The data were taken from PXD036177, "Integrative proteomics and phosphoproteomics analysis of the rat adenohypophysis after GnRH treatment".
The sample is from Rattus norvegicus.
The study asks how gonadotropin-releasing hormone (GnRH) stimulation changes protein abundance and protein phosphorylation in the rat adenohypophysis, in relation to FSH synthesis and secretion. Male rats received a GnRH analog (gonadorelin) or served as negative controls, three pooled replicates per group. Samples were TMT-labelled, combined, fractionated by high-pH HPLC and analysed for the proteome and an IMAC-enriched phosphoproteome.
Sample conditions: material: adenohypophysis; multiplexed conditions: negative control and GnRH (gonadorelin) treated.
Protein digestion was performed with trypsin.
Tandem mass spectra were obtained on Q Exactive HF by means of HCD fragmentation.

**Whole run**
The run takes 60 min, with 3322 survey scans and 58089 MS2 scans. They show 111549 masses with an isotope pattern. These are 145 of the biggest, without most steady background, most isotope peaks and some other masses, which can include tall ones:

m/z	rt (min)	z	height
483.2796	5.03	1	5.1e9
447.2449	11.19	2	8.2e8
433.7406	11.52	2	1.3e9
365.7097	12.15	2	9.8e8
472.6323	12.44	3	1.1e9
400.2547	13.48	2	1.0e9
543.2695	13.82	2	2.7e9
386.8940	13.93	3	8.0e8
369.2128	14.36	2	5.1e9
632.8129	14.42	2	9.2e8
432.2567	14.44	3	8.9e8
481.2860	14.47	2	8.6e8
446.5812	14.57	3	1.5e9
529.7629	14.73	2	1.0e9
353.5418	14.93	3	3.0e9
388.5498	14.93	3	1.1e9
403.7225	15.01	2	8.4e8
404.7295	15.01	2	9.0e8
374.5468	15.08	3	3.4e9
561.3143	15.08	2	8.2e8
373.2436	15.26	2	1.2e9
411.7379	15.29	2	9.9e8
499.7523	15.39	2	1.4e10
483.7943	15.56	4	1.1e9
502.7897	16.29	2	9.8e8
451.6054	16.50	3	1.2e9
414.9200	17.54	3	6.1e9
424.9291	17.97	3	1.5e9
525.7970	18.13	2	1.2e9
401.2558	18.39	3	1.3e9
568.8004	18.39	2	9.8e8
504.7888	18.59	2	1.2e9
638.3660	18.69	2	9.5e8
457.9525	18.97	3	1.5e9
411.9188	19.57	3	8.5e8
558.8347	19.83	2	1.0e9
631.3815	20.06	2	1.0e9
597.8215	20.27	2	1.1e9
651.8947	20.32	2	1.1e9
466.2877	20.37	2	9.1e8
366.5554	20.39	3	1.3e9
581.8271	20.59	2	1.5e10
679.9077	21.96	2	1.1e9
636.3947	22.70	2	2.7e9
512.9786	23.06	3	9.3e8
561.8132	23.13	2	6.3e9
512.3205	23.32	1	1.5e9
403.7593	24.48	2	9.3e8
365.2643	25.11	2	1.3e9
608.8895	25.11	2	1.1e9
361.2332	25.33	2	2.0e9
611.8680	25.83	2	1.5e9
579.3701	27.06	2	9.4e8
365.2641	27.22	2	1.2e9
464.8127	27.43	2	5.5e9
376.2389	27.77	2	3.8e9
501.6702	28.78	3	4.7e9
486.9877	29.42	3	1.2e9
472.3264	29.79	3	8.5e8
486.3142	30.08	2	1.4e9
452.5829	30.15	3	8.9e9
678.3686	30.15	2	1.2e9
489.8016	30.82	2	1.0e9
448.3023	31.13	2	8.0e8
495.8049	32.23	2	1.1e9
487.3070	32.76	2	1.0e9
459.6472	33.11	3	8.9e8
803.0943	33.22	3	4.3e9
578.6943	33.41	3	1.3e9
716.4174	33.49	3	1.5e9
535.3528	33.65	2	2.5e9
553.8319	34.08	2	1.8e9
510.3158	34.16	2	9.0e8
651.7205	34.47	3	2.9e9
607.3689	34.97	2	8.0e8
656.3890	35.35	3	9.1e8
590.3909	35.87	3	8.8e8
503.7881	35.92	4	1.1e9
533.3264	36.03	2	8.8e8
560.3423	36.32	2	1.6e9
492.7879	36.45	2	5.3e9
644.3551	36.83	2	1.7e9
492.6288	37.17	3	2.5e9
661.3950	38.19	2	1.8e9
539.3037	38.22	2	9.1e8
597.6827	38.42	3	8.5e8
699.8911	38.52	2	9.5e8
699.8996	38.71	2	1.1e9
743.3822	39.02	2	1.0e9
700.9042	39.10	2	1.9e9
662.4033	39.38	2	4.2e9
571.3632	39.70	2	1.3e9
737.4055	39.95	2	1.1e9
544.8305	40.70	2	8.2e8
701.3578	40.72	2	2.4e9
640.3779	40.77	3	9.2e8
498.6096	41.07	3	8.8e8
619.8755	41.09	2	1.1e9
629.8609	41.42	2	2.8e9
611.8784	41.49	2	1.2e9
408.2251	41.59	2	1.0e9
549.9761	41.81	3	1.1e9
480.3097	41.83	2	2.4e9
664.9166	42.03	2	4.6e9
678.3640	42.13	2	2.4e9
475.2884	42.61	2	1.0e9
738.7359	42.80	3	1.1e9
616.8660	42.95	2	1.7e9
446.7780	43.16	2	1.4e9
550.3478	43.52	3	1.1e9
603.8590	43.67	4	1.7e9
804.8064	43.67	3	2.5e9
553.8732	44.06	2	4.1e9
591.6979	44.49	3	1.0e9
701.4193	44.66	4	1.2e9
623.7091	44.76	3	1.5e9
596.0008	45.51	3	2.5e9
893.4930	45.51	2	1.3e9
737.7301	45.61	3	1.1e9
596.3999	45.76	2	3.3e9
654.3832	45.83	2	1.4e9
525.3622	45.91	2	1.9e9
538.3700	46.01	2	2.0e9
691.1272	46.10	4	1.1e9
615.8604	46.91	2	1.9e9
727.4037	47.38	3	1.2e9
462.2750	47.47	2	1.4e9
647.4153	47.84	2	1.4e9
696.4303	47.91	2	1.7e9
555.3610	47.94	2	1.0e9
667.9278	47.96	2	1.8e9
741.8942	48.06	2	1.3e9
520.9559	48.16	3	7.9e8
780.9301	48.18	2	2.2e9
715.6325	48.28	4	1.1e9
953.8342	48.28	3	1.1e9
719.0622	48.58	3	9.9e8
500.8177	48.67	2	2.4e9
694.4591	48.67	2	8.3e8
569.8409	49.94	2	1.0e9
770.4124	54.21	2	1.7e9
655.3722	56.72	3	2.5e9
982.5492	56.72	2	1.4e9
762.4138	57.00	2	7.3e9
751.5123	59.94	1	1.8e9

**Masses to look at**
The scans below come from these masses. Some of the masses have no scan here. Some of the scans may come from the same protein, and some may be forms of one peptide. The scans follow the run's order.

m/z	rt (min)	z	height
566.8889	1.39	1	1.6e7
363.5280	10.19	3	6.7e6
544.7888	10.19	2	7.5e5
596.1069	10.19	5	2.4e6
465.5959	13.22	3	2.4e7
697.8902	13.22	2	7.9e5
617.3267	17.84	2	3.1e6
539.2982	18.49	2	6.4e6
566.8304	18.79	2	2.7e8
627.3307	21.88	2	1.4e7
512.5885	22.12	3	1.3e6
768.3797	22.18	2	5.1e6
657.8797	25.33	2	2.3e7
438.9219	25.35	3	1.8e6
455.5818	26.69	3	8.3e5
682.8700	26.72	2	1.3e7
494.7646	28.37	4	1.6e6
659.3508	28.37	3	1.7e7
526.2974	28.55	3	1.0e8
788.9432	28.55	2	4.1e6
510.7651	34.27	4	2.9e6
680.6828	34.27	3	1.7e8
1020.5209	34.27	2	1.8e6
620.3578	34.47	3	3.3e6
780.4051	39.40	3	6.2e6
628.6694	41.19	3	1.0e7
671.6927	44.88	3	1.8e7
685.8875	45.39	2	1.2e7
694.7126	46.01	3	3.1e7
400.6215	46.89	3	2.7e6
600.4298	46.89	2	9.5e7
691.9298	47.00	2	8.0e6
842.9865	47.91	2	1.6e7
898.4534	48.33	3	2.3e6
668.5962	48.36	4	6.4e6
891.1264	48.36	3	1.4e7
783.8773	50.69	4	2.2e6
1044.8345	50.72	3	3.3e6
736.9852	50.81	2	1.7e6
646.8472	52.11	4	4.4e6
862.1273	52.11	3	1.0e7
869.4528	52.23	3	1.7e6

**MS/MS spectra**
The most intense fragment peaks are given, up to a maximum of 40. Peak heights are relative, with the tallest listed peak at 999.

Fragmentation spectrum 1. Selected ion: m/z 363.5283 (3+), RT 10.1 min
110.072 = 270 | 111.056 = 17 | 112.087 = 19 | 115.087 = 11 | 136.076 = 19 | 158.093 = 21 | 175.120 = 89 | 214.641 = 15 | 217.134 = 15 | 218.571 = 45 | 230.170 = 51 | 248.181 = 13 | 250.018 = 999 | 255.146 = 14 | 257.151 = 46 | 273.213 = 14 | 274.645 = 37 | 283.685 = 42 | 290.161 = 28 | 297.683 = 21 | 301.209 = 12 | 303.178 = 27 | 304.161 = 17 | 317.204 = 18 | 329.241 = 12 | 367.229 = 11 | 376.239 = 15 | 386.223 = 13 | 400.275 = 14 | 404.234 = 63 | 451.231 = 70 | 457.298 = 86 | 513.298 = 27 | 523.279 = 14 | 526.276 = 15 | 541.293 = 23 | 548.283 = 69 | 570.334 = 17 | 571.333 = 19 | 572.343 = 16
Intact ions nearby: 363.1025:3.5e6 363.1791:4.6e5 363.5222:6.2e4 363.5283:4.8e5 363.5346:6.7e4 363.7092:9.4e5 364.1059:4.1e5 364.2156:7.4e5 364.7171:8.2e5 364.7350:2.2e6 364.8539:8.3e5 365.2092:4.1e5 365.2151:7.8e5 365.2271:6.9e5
Putative peptide: [+229.1629]-SSHPFER
Confidence in the match: very high
What each peak is:
175.12: y1
304.16: y2
451.23: y3
548.28: y4
274.65: y4^2
317.20: b1
404.23: b2
541.29: b3
158.09: y1-NH3
386.22: b2-H2O
523.28: b3-H2O
376.24: a2
513.30: a3
110.07: Imm-H
112.09: Imm-R-NH3
230.17: whole tag

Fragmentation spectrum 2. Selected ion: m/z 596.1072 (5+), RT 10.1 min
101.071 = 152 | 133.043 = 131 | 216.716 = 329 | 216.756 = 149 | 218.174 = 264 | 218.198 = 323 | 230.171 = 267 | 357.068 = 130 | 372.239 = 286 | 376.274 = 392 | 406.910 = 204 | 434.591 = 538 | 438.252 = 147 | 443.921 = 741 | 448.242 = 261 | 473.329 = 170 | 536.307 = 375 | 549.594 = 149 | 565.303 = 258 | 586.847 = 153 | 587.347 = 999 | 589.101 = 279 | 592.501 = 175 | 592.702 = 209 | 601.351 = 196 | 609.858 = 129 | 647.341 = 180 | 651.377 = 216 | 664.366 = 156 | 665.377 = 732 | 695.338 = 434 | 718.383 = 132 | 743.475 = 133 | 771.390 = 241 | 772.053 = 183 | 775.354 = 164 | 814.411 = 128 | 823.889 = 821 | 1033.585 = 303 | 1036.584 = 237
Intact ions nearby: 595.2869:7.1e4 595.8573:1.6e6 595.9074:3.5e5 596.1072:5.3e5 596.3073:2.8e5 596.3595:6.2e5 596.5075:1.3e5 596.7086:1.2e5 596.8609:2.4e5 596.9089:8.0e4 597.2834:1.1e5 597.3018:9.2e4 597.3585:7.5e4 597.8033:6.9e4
Putative peptide: [+229.1629]-K[+229.1629]RPC[+57.0215]NSQPC[+57.0215]NQRPDDQC[+57.0215]K[+229.1629] at M+1
Confidence in the match: high
What each peak is:
376.27: y1
536.31: y2
664.37: y3
695.34: y9^2
775.35: y10^2
823.89: y11^2
549.59: y11^3
601.35: b6^2
665.38: b7^2
443.92: b7^3
771.39: b15^3
647.34: y3-NH3
592.50: precursor-NH3^5
101.07: Imm-Q
133.04: Imm-C(cam)
230.17: whole tag
592.70: precursor-NH3^5 M+1

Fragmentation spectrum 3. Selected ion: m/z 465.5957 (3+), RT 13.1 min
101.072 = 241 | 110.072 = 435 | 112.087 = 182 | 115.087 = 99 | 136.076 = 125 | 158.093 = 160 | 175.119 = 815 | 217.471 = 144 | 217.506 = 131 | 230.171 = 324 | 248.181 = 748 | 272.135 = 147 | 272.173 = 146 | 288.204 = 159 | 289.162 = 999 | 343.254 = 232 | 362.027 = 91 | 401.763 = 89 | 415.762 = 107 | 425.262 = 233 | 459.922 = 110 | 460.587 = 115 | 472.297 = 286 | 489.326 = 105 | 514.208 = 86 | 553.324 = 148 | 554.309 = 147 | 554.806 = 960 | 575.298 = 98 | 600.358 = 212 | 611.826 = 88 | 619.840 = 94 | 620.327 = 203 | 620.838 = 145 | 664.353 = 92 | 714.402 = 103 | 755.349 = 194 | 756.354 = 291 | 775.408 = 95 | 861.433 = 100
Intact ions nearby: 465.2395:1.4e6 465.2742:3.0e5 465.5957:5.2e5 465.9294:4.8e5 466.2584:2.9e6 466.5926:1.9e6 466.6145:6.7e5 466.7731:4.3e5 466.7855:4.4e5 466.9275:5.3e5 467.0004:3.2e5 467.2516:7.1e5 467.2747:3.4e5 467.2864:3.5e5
Putative peptide: [+229.1629]-LEQNQQHLR
Confidence in the match: very high
What each peak is:
175.12: y1
288.20: y2
425.26: y3
553.32: y4
343.25: b1
472.30: b2
600.36: b3
714.40: b4
158.09: y1-NH3
664.35: y5-NH3
459.92: precursor-NH3^3
101.07: Imm-Q
110.07: Imm-H
112.09: Imm-R-NH3
230.17: whole tag

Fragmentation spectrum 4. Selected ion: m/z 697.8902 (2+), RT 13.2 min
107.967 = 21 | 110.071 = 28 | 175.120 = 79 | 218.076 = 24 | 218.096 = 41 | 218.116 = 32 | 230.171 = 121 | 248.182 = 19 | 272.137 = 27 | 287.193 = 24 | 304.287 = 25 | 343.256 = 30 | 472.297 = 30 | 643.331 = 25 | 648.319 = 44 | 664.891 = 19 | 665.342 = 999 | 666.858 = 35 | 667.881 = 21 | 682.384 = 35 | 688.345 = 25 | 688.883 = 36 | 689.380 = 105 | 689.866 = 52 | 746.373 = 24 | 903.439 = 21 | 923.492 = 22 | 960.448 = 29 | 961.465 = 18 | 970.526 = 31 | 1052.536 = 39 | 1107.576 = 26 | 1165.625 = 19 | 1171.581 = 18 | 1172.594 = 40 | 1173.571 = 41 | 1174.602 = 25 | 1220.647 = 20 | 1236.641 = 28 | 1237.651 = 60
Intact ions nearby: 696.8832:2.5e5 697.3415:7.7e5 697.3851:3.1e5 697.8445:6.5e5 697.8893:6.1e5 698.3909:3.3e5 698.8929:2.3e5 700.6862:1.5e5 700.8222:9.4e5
Same neutral mass as scan 3, at another charge and at about the same time. The peaks in common include scan 3's b1, b2 and y1.
Putative peptide: [+229.1629]-LEQNQQHLR
Confidence in the match: very high
What each peak is:
175.12: y1
923.49: y7
1052.54: y8
343.26: b1
472.30: b2
970.53: b6
1107.58: b7
1220.65: b8
688.88: precursor-H2O^2
689.38: precursor-NH3^2
110.07: Imm-H
230.17: whole tag

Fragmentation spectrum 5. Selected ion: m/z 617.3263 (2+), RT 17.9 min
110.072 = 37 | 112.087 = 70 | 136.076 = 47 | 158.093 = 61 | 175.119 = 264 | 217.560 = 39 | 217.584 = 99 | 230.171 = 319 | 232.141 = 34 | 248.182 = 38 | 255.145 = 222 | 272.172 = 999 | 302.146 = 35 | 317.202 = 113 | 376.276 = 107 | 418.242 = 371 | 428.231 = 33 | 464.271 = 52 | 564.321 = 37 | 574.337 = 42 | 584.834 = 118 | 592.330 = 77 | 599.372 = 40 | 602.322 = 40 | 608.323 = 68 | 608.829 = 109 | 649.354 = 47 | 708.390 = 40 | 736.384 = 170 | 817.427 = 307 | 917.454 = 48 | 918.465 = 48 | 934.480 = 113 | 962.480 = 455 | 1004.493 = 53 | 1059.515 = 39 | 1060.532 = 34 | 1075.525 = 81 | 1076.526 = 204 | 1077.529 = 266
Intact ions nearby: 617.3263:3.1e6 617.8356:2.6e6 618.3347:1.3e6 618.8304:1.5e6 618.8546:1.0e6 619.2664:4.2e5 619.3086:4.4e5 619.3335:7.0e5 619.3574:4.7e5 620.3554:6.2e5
Putative peptide: [+229.1629]-SFQGSPEPR
Confidence in the match: very high
What each peak is:
175.12: y1
272.17: y2
917.45: y8
317.20: b1
464.27: b2
592.33: b3
649.35: b4
736.38: b5
962.48: b7
158.09: y1-NH3
255.15: y2-NH3
708.39: a5
934.48: a7
608.32: precursor-H2O^2
112.09: Imm-R-NH3
230.17: whole tag
918.47: y8 M+1

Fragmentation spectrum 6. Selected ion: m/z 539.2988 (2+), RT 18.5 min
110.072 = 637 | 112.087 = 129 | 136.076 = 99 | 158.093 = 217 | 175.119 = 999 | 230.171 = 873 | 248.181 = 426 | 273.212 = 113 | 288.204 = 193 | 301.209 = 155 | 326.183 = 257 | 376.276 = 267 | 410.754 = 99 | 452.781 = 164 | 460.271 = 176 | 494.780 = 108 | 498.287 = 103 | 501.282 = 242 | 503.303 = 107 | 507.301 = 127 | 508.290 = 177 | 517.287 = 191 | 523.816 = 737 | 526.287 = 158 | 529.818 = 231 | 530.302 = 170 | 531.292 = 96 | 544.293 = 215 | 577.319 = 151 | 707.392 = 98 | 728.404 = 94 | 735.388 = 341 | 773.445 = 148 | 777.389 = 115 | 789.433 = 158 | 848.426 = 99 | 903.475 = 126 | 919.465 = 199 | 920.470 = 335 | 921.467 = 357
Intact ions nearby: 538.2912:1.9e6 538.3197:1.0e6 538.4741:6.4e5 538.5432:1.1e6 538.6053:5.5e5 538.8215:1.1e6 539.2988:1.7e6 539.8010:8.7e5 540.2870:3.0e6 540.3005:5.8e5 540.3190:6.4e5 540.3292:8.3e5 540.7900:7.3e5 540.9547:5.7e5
Putative peptide: [+229.1629]-AFEGTPAR
Confidence in the match: high
What each peak is:
175.12: y1
501.28: y5
777.39: y7
301.21: b1
577.32: b3
735.39: b5
903.48: b7
158.09: y1-NH3
326.18: y3-NH3
273.21: a1
707.39: a5
112.09: Imm-R-NH3
230.17: whole tag

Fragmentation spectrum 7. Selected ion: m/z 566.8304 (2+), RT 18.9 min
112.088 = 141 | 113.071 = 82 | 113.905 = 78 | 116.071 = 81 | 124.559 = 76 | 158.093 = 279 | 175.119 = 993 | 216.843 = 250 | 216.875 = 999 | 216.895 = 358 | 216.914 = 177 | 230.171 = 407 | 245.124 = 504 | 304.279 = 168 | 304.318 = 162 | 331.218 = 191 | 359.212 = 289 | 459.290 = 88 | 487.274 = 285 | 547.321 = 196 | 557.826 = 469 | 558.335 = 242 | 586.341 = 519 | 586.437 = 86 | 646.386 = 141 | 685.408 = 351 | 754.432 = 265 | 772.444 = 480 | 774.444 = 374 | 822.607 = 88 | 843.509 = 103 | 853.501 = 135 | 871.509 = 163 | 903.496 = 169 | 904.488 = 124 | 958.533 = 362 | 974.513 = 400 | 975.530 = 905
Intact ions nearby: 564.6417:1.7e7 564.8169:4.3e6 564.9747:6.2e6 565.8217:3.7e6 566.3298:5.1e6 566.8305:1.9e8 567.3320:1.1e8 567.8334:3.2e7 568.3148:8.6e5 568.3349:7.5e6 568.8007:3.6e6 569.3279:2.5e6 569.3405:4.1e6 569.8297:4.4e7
Putative peptide: [+229.1629]-EQVVSVSR
Confidence in the match: very high
What each peak is:
175.12: y1
547.32: y5
646.39: y6
774.44: y7
359.21: b1
487.27: b2
586.34: b3
685.41: b4
772.44: b5
871.51: b6
958.53: b7
158.09: y1-NH3
245.12: y2-NH3
754.43: b5-H2O
853.50: b6-H2O
331.22: a1
558.34: a3
843.51: a6
557.83: precursor-H2O^2
112.09: Imm-R-NH3
230.17: whole tag

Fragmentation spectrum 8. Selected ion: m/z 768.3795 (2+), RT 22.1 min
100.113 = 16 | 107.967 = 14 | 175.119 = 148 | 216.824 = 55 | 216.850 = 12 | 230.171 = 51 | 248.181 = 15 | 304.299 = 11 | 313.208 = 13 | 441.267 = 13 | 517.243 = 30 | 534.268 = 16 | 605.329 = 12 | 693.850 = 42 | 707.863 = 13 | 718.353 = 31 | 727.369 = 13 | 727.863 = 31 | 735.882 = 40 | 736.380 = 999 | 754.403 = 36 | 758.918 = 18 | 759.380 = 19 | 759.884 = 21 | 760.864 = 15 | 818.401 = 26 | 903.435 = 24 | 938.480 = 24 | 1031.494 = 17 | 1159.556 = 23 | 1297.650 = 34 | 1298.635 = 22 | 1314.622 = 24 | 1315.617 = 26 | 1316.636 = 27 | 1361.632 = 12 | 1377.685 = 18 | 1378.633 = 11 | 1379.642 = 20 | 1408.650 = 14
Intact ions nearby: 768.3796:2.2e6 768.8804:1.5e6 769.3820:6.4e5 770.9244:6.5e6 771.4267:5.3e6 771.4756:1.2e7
Putative peptide: [+229.1629]-M[+15.9949]QQGGAPSPFDR
Confidence in the match: very high
What each peak is:
175.12: y1
534.27: y4
718.35: y6
903.44: y9
1031.49: y10
1159.56: y11
818.40: b6
1361.63: b11
517.24: y4-NH3
441.27: b2-CH4SO
754.40: b6-CH4SO
605.33: a3
736.38: precursor-CH4SO^2
759.38: precursor-H2O^2
230.17: whole tag
759.88: precursor-H2O^2 M+1

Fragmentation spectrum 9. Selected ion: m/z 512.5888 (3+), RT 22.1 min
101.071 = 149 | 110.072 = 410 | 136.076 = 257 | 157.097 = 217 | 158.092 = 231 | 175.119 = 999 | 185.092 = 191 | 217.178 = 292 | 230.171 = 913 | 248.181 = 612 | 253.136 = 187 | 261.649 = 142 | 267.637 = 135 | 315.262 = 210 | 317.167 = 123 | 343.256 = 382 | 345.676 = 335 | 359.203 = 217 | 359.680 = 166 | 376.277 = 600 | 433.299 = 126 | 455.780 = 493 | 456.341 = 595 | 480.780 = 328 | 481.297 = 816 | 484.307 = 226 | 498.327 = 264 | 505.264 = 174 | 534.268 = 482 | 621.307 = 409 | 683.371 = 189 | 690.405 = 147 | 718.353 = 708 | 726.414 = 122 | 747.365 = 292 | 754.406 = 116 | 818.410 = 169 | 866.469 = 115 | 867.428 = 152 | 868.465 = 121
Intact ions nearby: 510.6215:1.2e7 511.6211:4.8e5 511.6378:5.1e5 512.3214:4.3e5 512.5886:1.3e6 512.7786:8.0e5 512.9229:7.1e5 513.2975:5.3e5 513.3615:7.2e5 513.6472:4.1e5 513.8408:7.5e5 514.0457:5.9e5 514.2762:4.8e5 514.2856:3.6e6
The same neutral mass as scan 8, at another charge and at about the same time. The peaks in common include that scan's b6, y1, y4 and y6.
Putative peptide: [+229.1629]-M[+15.9949]QQGGAPSPFDR
Confidence in the match: very high
What each peak is:
175.12: y1
534.27: y4
267.64: y4^2
621.31: y5
718.35: y6
359.68: y6^2
505.26: b2
747.37: b5
818.41: b6
158.09: y1-NH3
683.37: b5-CH4SO
754.41: b6-CH4SO
101.07: Imm-Q
230.17: whole tag

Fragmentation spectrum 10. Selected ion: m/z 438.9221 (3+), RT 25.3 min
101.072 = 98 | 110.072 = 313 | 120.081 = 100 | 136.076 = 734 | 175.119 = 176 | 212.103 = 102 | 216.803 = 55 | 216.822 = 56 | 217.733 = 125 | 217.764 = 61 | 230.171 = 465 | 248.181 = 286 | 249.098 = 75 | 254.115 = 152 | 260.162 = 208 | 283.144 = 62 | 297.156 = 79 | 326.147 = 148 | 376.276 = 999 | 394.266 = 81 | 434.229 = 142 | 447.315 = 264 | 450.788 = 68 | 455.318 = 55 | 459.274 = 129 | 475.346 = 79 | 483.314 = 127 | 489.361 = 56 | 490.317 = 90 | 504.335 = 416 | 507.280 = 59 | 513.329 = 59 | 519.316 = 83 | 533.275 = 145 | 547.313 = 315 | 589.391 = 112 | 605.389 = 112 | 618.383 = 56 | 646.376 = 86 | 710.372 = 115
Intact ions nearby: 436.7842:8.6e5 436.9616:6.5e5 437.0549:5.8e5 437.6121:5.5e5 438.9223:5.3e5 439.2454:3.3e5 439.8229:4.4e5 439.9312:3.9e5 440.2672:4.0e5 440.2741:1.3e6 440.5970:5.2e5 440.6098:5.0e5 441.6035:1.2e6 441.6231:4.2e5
Putative peptide: [+229.1629]-M[+15.9949]GIYTGAK[+229.1629]
Confidence in the match: very high
What each peak is:
376.28: y1
447.32: y2
504.34: y3
605.39: y4
434.23: b2
547.31: b3
710.37: b4
483.31: b3-CH4SO
646.38: b4-CH4SO
519.32: a3
136.08: Imm-Y
230.17: whole tag

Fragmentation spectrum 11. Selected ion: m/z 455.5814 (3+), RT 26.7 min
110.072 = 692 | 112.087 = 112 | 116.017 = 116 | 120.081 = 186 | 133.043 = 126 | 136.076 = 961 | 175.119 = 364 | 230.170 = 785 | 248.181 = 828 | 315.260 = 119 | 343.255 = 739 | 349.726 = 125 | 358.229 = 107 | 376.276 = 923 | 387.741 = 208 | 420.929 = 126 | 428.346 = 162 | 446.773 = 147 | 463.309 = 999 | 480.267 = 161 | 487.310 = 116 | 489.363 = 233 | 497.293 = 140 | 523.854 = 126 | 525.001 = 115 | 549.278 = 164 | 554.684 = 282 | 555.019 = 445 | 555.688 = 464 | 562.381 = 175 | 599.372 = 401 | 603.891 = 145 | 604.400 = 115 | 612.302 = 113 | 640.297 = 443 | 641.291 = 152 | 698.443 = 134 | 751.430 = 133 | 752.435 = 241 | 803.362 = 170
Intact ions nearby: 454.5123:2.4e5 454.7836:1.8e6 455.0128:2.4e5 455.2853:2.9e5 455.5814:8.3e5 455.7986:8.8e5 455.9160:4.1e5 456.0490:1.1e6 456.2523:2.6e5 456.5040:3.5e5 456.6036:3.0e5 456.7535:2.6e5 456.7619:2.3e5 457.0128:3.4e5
Putative peptide: [+229.1629]-SYC[+57.0215]YVSK[+229.1629]
Confidence in the match: very high
What each peak is:
376.28: y1
463.31: y2
562.38: y3
480.27: b2
640.30: b3
803.36: b4
612.30: a3
133.04: Imm-C(cam)
136.08: Imm-Y
230.17: whole tag

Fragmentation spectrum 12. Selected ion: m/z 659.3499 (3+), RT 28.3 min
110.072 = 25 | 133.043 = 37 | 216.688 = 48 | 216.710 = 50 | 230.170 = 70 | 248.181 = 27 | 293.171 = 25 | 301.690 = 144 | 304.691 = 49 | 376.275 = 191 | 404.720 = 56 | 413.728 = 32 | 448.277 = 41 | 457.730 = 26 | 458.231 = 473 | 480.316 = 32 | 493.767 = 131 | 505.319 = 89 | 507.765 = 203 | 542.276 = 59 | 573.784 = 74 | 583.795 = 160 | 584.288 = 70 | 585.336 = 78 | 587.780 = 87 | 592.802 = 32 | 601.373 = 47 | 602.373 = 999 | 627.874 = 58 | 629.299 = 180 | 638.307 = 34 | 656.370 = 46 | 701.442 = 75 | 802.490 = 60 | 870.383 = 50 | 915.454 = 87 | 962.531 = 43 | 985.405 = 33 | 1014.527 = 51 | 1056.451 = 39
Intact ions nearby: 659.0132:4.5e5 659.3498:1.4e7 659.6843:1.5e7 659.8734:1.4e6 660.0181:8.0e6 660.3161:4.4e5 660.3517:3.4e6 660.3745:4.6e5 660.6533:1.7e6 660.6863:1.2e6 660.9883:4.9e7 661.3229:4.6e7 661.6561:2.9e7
Putative peptide: [+229.1629]-FAHAGSDVC[+57.0215]TVPEK[+229.1629]
Confidence in the match: very high
What each peak is:
376.28: y1
505.32: y2
602.37: y3
301.69: y3^2
701.44: y4
802.49: y5
448.28: b2
585.34: b3
293.17: b3^2
656.37: b4
915.45: b7
458.23: b7^2
1014.53: b8
507.77: b8^2
587.78: b9^2
638.31: b10^2
629.30: b10-H2O^2
110.07: Imm-H
133.04: Imm-C(cam)
230.17: whole tag

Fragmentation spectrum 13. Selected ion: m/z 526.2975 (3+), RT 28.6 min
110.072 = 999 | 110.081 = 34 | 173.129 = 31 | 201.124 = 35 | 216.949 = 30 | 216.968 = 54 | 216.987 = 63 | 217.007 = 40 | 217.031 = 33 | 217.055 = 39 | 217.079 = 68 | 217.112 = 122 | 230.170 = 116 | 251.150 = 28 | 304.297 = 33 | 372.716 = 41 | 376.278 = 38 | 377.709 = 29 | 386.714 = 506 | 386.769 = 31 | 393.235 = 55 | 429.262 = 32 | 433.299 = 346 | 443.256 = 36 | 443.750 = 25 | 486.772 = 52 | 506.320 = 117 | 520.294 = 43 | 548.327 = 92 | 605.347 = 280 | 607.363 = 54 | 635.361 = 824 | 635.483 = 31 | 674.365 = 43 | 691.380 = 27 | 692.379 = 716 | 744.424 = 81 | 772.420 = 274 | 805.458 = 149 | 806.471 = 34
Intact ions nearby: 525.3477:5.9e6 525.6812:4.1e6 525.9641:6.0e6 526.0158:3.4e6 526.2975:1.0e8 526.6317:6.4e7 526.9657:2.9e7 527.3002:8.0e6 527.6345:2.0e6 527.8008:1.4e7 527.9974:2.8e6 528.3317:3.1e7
Putative peptide: [+229.1629]-YLEHLSGDGK[+229.1629]
Confidence in the match: very high
What each peak is:
376.28: y1
433.30: y2
548.33: y3
605.35: y4
692.38: y5
805.46: y6
393.24: b1
506.32: b2
635.36: b3
772.42: b4
386.71: b4^2
443.26: b5^2
486.77: b6^2
674.37: y5-H2O
377.71: b4-H2O^2
607.36: a3
744.42: a4
520.29: precursor-H2O^3
173.13: int LS-CO
201.12: int LS
251.15: int HL
110.07: Imm-H
230.17: whole tag

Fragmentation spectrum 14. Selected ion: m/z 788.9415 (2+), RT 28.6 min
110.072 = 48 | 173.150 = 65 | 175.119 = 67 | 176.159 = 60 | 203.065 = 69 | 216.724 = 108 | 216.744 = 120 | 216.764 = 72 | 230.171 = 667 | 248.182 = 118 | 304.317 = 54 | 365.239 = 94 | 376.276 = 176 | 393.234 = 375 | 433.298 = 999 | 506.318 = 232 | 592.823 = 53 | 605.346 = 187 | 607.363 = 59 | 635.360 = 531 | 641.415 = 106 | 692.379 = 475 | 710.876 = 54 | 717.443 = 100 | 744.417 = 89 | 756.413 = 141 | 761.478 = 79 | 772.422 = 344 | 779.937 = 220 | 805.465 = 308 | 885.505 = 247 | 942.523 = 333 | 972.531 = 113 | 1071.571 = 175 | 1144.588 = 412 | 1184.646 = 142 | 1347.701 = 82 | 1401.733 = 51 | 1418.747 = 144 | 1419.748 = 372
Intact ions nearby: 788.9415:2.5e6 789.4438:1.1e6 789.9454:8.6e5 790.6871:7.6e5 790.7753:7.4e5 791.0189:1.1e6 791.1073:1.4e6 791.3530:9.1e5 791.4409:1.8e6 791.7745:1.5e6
The same neutral mass as scan 13, at another charge and at about the same time. The peaks in common include that scan's b2, b3, b4, y1, y2, y4, y5 and y6.
Putative peptide: [+229.1629]-YLEHLSGDGK[+229.1629]
Confidence in the match: very high
What each peak is:
376.28: y1
433.30: y2
605.35: y4
692.38: y5
805.47: y6
942.52: y7
1071.57: y8
1184.65: y9
592.82: y9^2
393.23: b1
506.32: b2
635.36: b3
772.42: b4
885.51: b5
972.53: b6
1144.59: b8
365.24: a1
607.36: a3
779.94: precursor-H2O^2
110.07: Imm-H
230.17: whole tag

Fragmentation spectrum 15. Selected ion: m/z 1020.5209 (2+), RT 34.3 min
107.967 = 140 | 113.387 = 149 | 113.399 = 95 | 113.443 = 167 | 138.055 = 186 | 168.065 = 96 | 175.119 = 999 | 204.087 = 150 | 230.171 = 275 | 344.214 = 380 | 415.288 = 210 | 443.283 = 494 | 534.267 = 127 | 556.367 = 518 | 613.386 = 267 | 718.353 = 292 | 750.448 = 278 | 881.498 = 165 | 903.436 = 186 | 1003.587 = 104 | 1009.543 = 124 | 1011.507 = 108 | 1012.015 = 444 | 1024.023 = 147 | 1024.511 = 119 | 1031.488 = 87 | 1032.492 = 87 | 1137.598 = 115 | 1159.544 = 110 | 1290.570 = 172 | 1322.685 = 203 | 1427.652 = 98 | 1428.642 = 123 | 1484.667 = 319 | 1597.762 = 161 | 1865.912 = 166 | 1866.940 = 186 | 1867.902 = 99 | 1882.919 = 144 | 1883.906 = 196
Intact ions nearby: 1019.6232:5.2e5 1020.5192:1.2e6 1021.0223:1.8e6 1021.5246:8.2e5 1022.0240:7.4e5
Relative to scan 9, the neutral mass is about 504.28 Da heavier. Recurring here: that scan's y1, y4 and y6. Shifted by that mass: scan 9's b2 to 1009.54 (b7 here), b6 to 1322.69 (b11 here).
Putative peptide: [+229.1629]-NVLGHMQQGGAPSPFDR
Confidence in the match: very high
What each peak is:
175.12: y1
534.27: y4
718.35: y6
903.44: y9
1031.49: y10
1159.54: y11
1290.57: y12
1427.65: y13
1484.67: y14
1597.76: y15
344.21: b1
443.28: b2
556.37: b3
613.39: b4
750.45: b5
881.50: b6
1009.54: b7
1137.60: b8
1322.69: b11
1865.91: b16
415.29: a2
1011.51: precursor-H2O^2
1012.02: precursor-NH3^2
230.17: whole tag
1032.49: y10 M+1

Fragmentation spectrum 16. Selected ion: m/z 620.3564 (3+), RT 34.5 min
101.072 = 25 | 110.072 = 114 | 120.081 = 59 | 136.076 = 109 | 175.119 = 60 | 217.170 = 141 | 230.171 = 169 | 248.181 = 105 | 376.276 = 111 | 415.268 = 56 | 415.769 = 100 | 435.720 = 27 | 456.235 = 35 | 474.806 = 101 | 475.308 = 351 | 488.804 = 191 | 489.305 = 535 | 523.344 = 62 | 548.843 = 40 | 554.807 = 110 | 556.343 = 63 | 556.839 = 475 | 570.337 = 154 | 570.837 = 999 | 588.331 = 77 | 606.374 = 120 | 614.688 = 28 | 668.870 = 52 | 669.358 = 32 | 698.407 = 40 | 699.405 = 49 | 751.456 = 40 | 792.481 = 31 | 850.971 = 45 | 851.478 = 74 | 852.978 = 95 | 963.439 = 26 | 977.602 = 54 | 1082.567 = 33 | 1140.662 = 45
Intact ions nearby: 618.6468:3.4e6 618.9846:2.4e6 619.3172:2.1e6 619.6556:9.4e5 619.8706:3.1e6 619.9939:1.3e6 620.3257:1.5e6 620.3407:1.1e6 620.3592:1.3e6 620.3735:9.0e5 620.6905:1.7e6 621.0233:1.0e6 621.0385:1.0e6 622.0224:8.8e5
Putative peptide: [+229.1629]-K[+229.1629]YNEDLDFK[+229.1629]
Confidence in the match: high
What each peak is:
376.28: y1
523.34: y2
751.46: y4
554.81: b5^2
120.08: Imm-F
136.08: Imm-Y
230.17: whole tag

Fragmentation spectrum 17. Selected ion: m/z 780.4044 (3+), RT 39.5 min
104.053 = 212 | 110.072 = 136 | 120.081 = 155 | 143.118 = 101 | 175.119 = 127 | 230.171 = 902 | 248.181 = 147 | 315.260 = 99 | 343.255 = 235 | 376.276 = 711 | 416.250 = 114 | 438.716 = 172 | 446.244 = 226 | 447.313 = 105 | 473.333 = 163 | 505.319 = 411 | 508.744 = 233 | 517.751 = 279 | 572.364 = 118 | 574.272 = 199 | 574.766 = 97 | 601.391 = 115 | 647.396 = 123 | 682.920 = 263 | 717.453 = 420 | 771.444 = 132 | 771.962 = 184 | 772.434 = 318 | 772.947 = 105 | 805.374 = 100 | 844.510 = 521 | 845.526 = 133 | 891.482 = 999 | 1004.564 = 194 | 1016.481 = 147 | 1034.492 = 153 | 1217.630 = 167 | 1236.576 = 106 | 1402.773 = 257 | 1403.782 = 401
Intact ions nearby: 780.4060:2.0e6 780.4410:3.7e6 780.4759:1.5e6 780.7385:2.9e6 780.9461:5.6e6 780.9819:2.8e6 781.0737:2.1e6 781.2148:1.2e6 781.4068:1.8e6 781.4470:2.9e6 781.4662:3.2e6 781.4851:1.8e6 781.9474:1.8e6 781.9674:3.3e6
Putative peptide: [+229.1629]-FC[+57.0215]PGNAGTMAVLPSGAHPVAR
Confidence in the match: high
What each peak is:
175.12: y1
891.48: y9
446.24: y9^2
1004.56: y10
1034.49: b8
1236.58: b10
1016.48: b8-H2O
104.05: Imm-M
110.07: Imm-H
120.08: Imm-F
230.17: whole tag

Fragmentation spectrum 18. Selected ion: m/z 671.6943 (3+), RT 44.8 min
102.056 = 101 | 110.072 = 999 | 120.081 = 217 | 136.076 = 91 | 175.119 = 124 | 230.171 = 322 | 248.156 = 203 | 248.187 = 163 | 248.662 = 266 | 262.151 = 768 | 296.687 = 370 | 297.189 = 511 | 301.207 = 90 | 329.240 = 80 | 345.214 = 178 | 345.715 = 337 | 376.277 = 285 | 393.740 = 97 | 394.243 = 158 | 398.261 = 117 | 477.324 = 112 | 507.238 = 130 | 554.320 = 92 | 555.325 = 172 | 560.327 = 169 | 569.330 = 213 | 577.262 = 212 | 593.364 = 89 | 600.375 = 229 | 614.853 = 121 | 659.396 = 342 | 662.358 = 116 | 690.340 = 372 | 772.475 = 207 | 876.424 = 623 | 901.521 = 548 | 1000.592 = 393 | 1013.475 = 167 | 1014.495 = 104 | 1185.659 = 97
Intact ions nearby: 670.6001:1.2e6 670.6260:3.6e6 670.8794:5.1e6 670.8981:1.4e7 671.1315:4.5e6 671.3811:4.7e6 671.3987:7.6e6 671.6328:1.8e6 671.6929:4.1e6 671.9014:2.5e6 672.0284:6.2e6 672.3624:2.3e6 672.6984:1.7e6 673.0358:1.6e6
Putative peptide: [+229.1629]-VSGSVLEVHWIAEDSR
Confidence in the match: very high
What each peak is:
175.12: y1
262.15: y2
577.26: y5
690.34: y6
876.42: y7
1013.48: y8
507.24: y8^2
329.24: b1
560.33: b4
659.40: b5
772.48: b6
901.52: b7
1000.59: b8
569.33: b9^2
662.36: b10^2
398.26: b2-H2O
102.06: Imm-E
110.07: Imm-H
230.17: whole tag

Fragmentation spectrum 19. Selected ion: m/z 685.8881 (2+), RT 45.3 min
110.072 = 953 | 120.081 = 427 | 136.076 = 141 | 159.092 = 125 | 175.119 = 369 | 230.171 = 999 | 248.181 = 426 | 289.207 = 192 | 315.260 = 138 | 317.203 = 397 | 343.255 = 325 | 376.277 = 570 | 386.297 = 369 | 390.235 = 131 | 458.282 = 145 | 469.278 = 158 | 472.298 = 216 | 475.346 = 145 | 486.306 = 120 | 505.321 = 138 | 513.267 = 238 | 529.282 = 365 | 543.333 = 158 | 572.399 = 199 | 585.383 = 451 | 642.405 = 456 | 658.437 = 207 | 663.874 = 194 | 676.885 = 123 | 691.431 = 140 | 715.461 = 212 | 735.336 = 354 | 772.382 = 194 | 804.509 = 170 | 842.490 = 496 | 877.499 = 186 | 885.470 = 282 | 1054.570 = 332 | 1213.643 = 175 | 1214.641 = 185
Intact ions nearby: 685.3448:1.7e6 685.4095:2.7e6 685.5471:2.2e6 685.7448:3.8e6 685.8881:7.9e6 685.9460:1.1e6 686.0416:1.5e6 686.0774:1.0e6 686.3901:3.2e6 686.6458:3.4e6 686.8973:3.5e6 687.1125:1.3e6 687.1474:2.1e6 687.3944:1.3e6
Putative peptide: [+229.1629]-SPDGWLPLTR
Confidence in the match: very high
What each peak is:
175.12: y1
486.31: y4
842.49: y7
1054.57: y9
317.20: b1
529.28: b3
772.38: b5
885.47: b6
469.28: y4-NH3
289.21: a1
676.89: precursor-H2O^2
159.09: Imm-W
230.17: whole tag

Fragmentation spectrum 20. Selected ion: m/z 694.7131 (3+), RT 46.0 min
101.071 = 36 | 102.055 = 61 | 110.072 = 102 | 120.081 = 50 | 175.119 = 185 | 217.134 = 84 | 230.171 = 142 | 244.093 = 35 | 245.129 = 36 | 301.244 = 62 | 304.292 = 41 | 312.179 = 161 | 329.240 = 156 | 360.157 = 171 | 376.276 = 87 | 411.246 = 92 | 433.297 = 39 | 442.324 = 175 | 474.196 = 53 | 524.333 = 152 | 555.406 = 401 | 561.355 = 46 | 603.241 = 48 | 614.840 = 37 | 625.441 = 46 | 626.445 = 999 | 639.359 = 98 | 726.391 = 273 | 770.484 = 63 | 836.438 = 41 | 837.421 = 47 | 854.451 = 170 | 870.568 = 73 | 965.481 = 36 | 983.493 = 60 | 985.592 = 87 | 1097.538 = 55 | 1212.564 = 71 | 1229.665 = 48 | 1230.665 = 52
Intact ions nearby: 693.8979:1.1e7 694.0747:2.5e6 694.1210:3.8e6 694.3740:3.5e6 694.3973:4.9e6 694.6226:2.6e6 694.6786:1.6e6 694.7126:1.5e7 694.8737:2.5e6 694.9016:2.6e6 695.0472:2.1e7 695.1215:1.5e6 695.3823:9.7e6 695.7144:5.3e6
Putative peptide: [+229.1629]-VILAPFDNEQSDLVHR
Confidence in the match: very high
What each peak is:
175.12: y1
312.18: y2
411.25: y3
524.33: y4
639.36: y5
726.39: y6
854.45: y7
983.49: y8
1097.54: y9
1212.56: y10
329.24: b1
442.32: b2
555.41: b3
626.45: b4
870.57: b6
985.59: b7
836.44: y7-H2O
837.42: y7-NH3
965.48: y8-H2O
301.24: a1
217.13: int PF-CO
244.09: int NE
245.13: int PF
360.16: int PFD
474.20: int PFDN
603.24: int PFDNE
101.07: Imm-Q
102.06: Imm-E
110.07: Imm-H
120.08: Imm-F
230.17: whole tag

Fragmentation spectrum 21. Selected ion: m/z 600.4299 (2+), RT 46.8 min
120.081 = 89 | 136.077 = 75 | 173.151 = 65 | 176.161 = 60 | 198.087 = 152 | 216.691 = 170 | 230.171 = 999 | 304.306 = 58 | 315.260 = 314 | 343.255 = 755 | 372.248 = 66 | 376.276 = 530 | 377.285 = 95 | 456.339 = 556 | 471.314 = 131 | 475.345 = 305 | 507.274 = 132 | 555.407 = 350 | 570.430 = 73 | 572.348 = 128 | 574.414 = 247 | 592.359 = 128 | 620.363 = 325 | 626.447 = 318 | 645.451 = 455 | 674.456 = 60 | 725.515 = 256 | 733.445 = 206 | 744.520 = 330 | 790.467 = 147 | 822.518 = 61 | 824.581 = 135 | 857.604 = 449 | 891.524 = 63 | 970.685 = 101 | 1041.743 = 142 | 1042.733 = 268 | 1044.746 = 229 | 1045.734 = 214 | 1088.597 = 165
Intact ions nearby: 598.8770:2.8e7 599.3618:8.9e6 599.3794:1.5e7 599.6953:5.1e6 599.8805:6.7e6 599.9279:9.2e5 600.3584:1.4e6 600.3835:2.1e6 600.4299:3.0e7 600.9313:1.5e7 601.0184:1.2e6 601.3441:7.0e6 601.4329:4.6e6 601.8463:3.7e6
Putative peptide: [+229.1629]-ILVAVVK[+229.1629]
Confidence in the match: high
What each peak is:
376.28: y1
475.35: y2
574.41: y3
645.45: y4
744.52: y5
857.60: y6
343.26: b1
456.34: b2
555.41: b3
626.45: b4
725.52: b5
824.58: b6
315.26: a1
230.17: whole tag

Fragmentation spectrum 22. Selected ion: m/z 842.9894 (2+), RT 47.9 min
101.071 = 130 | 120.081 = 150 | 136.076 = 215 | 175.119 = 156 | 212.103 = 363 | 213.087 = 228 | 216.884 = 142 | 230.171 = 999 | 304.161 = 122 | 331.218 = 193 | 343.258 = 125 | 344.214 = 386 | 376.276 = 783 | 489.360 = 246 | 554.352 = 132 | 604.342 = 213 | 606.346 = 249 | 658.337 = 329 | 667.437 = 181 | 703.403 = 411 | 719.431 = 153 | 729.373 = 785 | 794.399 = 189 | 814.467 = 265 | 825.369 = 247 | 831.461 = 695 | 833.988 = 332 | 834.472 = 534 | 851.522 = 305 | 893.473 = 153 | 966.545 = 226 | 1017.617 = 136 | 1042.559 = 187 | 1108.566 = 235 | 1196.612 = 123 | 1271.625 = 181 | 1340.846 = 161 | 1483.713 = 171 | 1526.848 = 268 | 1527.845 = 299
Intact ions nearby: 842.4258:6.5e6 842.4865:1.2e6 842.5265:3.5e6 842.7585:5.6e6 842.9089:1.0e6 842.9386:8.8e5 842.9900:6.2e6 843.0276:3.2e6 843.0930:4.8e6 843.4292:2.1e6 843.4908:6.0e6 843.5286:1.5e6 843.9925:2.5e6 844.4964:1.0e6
Putative peptide: [+229.1629]-TFQIN[+0.9840]TFNLK[+229.1629]
Confidence in the match: high
Alternatives: [+229.1629]-TFQINTFN[+0.9840]LK[+229.1629] - very low
The peaks do not settle the modification site.
What each peak is (best match):
376.28: y1
489.36: y2
851.52: y5
966.55: y6
604.34: y8^2
331.22: b1
606.35: b3
719.43: b4
1196.61: b8
833.99: precursor-H2O^2
101.07: Imm-Q
120.08: Imm-F
230.17: whole tag

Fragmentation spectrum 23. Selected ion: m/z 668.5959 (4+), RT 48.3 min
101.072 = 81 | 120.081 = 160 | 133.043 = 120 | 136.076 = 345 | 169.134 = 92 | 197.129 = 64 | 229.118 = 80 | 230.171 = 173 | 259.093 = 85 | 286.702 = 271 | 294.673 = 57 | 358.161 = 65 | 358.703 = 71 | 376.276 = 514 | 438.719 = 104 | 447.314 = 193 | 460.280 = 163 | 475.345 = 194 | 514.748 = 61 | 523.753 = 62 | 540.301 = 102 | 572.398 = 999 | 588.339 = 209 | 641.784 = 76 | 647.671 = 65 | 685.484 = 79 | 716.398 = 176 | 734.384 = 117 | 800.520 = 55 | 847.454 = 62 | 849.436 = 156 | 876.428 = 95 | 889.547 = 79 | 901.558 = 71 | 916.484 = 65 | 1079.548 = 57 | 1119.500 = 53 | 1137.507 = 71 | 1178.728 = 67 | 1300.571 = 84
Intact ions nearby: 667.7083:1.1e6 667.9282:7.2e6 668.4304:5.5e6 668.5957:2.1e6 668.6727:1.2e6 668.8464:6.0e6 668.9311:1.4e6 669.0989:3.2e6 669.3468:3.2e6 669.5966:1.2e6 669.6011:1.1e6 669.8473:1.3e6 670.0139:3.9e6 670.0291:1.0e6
Putative peptide: [+229.1629]-MVQQC[+57.0215]C[+57.0215]TYVEEITDLPVK[+229.1629]
Confidence in the match: very high
What each peak is:
376.28: y1
475.35: y2
572.40: y3
286.70: y3^2
685.48: y4
901.56: y6
460.28: b2
588.34: b3
716.40: b4
876.43: b5
1137.51: b7
1300.57: b8
1119.50: b7-H2O
169.13: int PV-CO
197.13: int PV
229.12: int VE
259.09: int EE
358.16: int VEE
101.07: Imm-Q
133.04: Imm-C(cam)
136.08: Imm-Y
230.17: whole tag

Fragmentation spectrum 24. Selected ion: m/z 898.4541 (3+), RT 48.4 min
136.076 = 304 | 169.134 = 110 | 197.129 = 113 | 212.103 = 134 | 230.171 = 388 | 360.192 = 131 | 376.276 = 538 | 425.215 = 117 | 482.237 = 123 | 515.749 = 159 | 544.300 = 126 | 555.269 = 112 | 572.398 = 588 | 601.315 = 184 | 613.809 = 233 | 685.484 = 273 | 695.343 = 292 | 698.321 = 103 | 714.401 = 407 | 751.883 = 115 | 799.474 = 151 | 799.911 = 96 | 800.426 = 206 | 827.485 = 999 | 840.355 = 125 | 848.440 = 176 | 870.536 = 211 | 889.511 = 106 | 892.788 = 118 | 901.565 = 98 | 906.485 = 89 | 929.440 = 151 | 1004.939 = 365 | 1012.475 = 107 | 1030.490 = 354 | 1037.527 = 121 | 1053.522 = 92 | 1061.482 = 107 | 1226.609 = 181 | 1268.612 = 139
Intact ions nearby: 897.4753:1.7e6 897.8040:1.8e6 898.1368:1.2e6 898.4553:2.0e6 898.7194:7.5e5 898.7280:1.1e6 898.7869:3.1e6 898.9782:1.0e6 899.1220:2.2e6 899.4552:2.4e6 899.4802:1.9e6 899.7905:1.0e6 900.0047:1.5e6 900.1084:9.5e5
Putative peptide: [+229.1629]-MVQQC[+57.0215]C[+57.0215]TYVEEITDLPVK[+229.1629] and a sodium ion in place of a proton (+21.982 Da), position not fixed by the fragments
Confidence in the match: low
What each peak is:
376.28: y1
572.40: y3
685.48: y4
901.57: y6
1053.52: y15^2
892.79: precursor-NH3^3
136.08: Imm-Y
230.17: whole tag

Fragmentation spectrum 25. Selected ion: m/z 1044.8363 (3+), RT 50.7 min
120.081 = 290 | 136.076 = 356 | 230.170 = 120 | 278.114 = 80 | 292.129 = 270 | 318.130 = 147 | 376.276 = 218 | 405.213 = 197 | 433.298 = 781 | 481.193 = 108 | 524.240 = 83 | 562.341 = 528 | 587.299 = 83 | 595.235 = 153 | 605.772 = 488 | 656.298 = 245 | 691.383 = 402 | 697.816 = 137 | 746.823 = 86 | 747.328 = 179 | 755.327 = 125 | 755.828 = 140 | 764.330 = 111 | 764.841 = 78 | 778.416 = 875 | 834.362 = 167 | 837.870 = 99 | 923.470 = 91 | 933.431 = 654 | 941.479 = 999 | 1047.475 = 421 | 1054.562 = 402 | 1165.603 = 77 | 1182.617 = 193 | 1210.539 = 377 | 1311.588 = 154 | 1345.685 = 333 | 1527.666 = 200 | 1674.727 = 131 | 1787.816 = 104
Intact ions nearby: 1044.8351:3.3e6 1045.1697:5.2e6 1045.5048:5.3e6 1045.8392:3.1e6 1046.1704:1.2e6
Putative peptide: [+229.1629]-NENC[+57.0215]SVNYTTDFIYQLYSEEGK[+229.1629]
Confidence in the match: very high
What each peak is:
376.28: y1
433.30: y2
562.34: y3
691.38: y4
778.42: y5
941.48: y6
1054.56: y7
1182.62: y8
1345.69: y9
587.30: b3
747.33: b4
834.36: b5
933.43: b6
1047.48: b7
1210.54: b8
1311.59: b9
1527.67: b11
1674.73: b12
1787.82: b13
923.47: y6-H2O
1165.60: y8-NH3
278.11: int NY
292.13: int YQ
318.13: int TTD
405.21: int IYQ
481.19: int YTTD
120.08: Imm-F
136.08: Imm-Y
230.17: whole tag

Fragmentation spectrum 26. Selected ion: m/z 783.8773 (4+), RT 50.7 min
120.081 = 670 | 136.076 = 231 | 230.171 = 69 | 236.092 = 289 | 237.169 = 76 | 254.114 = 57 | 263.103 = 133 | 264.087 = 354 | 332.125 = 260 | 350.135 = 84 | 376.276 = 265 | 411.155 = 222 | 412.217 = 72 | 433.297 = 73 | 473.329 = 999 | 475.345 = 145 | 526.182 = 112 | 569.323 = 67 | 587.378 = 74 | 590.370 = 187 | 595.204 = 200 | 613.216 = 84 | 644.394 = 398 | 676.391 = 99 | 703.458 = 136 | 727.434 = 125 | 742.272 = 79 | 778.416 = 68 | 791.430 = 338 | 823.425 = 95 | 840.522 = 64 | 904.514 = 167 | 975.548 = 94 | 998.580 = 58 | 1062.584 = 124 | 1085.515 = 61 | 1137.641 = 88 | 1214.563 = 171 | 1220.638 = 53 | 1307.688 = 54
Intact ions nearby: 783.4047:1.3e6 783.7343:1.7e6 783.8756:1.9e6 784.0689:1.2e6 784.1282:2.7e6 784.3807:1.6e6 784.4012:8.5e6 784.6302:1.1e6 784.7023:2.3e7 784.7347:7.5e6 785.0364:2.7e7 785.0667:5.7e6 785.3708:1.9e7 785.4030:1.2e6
The same neutral mass as scan 25, at another charge and at about the same time. Shared peaks include scan 25's y1, y2 and y5.
Putative peptide: [+229.1629]-NENC[+57.0215]SVNYTTDFIYQLYSEEGK[+229.1629]
Confidence in the match: low
What each peak is:
376.28: y1
433.30: y2
778.42: y5
120.08: Imm-F
136.08: Imm-Y
230.17: whole tag
Apparently also in the isolation window: [+229.1629]-ADIFM[+15.9949]FDEPSSYLDVK[+229.1629]/3 at m/z 784.40, with y2 475.35, y3 590.37, b4 676.39, y4 703.46, b5 823.43, b7 1085.52, y8 1137.64, b8 1214.56

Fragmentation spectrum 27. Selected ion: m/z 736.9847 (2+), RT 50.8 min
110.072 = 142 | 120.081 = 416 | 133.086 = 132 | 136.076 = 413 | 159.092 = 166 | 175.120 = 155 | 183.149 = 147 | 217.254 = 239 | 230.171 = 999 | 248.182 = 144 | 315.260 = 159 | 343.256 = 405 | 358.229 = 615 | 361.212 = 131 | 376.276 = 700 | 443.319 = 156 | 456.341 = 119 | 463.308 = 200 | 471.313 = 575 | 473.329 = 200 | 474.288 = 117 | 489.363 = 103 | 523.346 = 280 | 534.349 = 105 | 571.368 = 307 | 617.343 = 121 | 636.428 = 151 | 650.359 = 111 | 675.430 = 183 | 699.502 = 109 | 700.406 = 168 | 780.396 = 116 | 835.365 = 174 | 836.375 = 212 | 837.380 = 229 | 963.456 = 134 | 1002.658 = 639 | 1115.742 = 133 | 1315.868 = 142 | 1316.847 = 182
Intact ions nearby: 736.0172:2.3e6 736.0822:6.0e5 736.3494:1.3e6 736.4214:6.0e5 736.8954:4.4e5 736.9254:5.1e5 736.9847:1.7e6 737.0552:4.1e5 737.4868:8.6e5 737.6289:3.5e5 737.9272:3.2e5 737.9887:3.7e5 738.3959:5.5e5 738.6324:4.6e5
Putative peptide: [+229.1629]-QLPLGVIFK[+229.1629]
Confidence in the match: very high
What each peak is:
376.28: y1
523.35: y2
636.43: y3
1002.66: y7
1115.74: y8
358.23: b1
471.31: b2
443.32: a2
120.08: Imm-F
230.17: whole tag

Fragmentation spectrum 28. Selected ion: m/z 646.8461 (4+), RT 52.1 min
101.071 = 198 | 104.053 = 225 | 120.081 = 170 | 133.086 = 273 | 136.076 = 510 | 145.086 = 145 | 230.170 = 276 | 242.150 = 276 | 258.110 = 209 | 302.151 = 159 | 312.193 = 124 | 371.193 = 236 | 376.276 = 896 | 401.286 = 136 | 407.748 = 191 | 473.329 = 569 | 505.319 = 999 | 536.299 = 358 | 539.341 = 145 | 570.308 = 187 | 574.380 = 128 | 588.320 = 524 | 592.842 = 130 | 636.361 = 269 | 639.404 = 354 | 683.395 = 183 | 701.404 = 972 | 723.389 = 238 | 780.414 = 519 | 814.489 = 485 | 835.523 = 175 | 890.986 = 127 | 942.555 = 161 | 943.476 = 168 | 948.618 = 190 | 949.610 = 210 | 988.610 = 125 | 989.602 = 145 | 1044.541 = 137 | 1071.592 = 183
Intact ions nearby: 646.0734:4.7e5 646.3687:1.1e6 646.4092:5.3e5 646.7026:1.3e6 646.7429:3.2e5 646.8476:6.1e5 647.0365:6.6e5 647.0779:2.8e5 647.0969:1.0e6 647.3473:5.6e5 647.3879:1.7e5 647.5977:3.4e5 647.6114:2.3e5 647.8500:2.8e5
Putative peptide: [+229.1629]-EAASILQELQVETYGSMEK[+229.1629]
Confidence in the match: very high
What each peak is:
376.28: y1
505.32: y2
636.36: y3
723.39: y4
780.41: y5
943.48: y6
588.32: b4
701.40: b5
814.49: b6
942.56: b7
1071.59: b8
570.31: b4-H2O
683.40: b5-H2O
242.15: int LQ
258.11: int QE
371.19: int LQE
101.07: Imm-Q
104.05: Imm-M
136.08: Imm-Y
230.17: whole tag

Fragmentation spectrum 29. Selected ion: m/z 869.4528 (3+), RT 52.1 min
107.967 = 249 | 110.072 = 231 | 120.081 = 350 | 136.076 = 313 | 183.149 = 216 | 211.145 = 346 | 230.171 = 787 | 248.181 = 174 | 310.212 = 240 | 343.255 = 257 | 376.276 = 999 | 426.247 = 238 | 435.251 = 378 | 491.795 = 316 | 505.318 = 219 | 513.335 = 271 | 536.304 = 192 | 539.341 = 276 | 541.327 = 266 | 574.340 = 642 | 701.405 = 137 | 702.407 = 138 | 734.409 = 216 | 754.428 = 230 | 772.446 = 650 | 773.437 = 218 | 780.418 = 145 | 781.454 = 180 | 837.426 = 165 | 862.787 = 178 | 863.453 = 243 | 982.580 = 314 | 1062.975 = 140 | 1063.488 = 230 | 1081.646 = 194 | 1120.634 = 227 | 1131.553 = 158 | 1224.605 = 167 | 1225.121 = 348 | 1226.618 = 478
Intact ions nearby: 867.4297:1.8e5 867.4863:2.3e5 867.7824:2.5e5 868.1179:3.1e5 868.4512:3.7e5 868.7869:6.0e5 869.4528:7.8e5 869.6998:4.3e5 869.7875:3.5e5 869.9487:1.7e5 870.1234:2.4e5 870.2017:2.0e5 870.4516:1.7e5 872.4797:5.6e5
Putative peptide: [+229.1629]-EAASILQELQVETYGSMEK[+229.1629], carrying a sodium ion in place of a proton (+21.982 Da) at an undetermined site
Confidence in the match: low
What each peak is:
376.28: y1
505.32: y2
780.42: y5
701.41: b5
863.45: precursor-H2O^3
136.08: Imm-Y
230.17: whole tag

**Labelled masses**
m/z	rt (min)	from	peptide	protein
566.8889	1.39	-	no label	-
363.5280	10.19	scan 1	[+229.1629]-SSHPFER	Disp2
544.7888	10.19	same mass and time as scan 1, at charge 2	[+229.1629]-SSHPFER	Disp2
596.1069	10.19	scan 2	[+229.1629]-K[+229.1629]RPC[+57.0215]NSQPC[+57.0215]NQRPDDQC[+57.0215]K[+229.1629] at M+1	Adamtsl4
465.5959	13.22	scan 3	[+229.1629]-LEQNQQHLR	Brcc3
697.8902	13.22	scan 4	[+229.1629]-LEQNQQHLR	Brcc3
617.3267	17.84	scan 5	[+229.1629]-SFQGSPEPR	Adamtsl4
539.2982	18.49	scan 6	[+229.1629]-AFEGTPAR	Chd6
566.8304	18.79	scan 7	[+229.1629]-EQVVSVSR	Lamp2
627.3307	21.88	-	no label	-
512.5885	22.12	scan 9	[+229.1629]-M[+15.9949]QQGGAPSPFDR	Pfkp
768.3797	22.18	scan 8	[+229.1629]-M[+15.9949]QQGGAPSPFDR	Pfkp
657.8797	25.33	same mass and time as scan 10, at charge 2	[+229.1629]-M[+15.9949]GIYTGAK[+229.1629]	Pfkp
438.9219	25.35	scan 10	[+229.1629]-M[+15.9949]GIYTGAK[+229.1629]	Pfkp
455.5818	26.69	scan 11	[+229.1629]-SYC[+57.0215]YVSK[+229.1629]	Idi1
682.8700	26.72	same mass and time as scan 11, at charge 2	[+229.1629]-SYC[+57.0215]YVSK[+229.1629]	Idi1
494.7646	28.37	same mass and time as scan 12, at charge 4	[+229.1629]-FAHAGSDVC[+57.0215]TVPEK[+229.1629]	Brcc3
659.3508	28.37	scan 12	[+229.1629]-FAHAGSDVC[+57.0215]TVPEK[+229.1629]	Brcc3
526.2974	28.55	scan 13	[+229.1629]-YLEHLSGDGK[+229.1629]	Pfkp
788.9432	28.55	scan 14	[+229.1629]-YLEHLSGDGK[+229.1629]	Pfkp
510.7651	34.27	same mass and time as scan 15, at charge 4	[+229.1629]-NVLGHMQQGGAPSPFDR	Pfkp
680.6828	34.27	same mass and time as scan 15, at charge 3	[+229.1629]-NVLGHMQQGGAPSPFDR	Pfkp
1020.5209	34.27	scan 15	[+229.1629]-NVLGHMQQGGAPSPFDR	Pfkp
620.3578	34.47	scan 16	[+229.1629]-K[+229.1629]YNEDLDFK[+229.1629]	Chd6
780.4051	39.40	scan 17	[+229.1629]-FC[+57.0215]PGNAGTMAVLPSGAHPVAR	Lage3
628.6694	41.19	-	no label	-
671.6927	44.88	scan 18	[+229.1629]-VSGSVLEVHWIAEDSR	Lage3
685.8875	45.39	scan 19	[+229.1629]-SPDGWLPLTR	Adamtsl4
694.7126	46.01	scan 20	[+229.1629]-VILAPFDNEQSDLVHR	Psmd12
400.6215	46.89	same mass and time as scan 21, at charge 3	[+229.1629]-ILVAVVK[+229.1629]	Psmd12
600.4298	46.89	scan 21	[+229.1629]-ILVAVVK[+229.1629]	Psmd12
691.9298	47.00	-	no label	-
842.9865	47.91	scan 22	[+229.1629]-TFQIN[+0.9840]TFNLK[+229.1629] (site uncertain)	Lamp2
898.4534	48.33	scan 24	[+229.1629]-MVQQC[+57.0215]C[+57.0215]TYVEEITDLPVK[+229.1629] and a sodium ion in place of a proton (+21.982 Da), position not fixed by the fragments (only a guess)	Psmd12, if the peptide is right
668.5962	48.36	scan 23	[+229.1629]-MVQQC[+57.0215]C[+57.0215]TYVEEITDLPVK[+229.1629]	Psmd12
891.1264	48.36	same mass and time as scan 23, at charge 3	[+229.1629]-MVQQC[+57.0215]C[+57.0215]TYVEEITDLPVK[+229.1629]	Psmd12
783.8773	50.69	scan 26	[+229.1629]-NENC[+57.0215]SVNYTTDFIYQLYSEEGK[+229.1629] (uncertain)	Pfkp, if the peptide is right
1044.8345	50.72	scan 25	[+229.1629]-NENC[+57.0215]SVNYTTDFIYQLYSEEGK[+229.1629]	Pfkp
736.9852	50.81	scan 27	[+229.1629]-QLPLGVIFK[+229.1629]	Lamp2
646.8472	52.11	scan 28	[+229.1629]-EAASILQELQVETYGSMEK[+229.1629]	Psmd12
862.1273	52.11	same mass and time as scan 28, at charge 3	[+229.1629]-EAASILQELQVETYGSMEK[+229.1629]	Psmd12
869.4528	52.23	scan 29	[+229.1629]-EAASILQELQVETYGSMEK[+229.1629] + a sodium ion in place of a proton (+21.982 Da) (site open) (only a guess)	Psmd12, if the peptide is right

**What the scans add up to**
- Scans 2, 5 and 19: 3 peptides of ADAMTS-like protein 4 (Adamtsl4, Q4FZU4). These scans cover residues 254-262, 298-307 and 973-990 of its 1030 residues.
- Scans 3, 4 and 12: 2 peptides of Lys-63-specific deubiquitinase BRCC36 (Brcc3, B2RYM5). These scans cover residues 52-65 and 266-274 of its 291 residues.
- Scans 6 and 16: 2 peptides of Chromodomain-helicase-DNA-binding protein 6 (Chd6, D3ZA12). These scans cover residues 245-253 and 1250-1257 of its 2698 residues.
- Scans 7, 22 and 27: 3 peptides of Lysosome-associated membrane glycoprotein 2 (Lamp2, P17046). These scans cover residues 140-148 and 335-352 of its 411 residues.
- Scans 8, 9, 10, 13, 14, 15 and 25: 5 peptides of ATP-dependent 6-phosphofructokinase, platelet type (Pfkp, P47860). These scans cover residues 16-25, 49-56, 638-659 and 667-683 of its 788 residues. Scan 26 may belong here too.
- Scans 17 and 18: 2 peptides of L antigen family member 3 (Lage3, A6KRQ5). These scans cover residues 22-42 and 104-119 of its 148 residues.
- Scans 20, 21, 23 and 28: 4 peptides of 26S proteasome non-ATPase regulatory subunit 12 (Psmd12, Q5XIC6). These scans cover residues 66-72, 104-121, 161-179 and 274-289 of its 456 residues. Scans 24 and 29 may belong here too.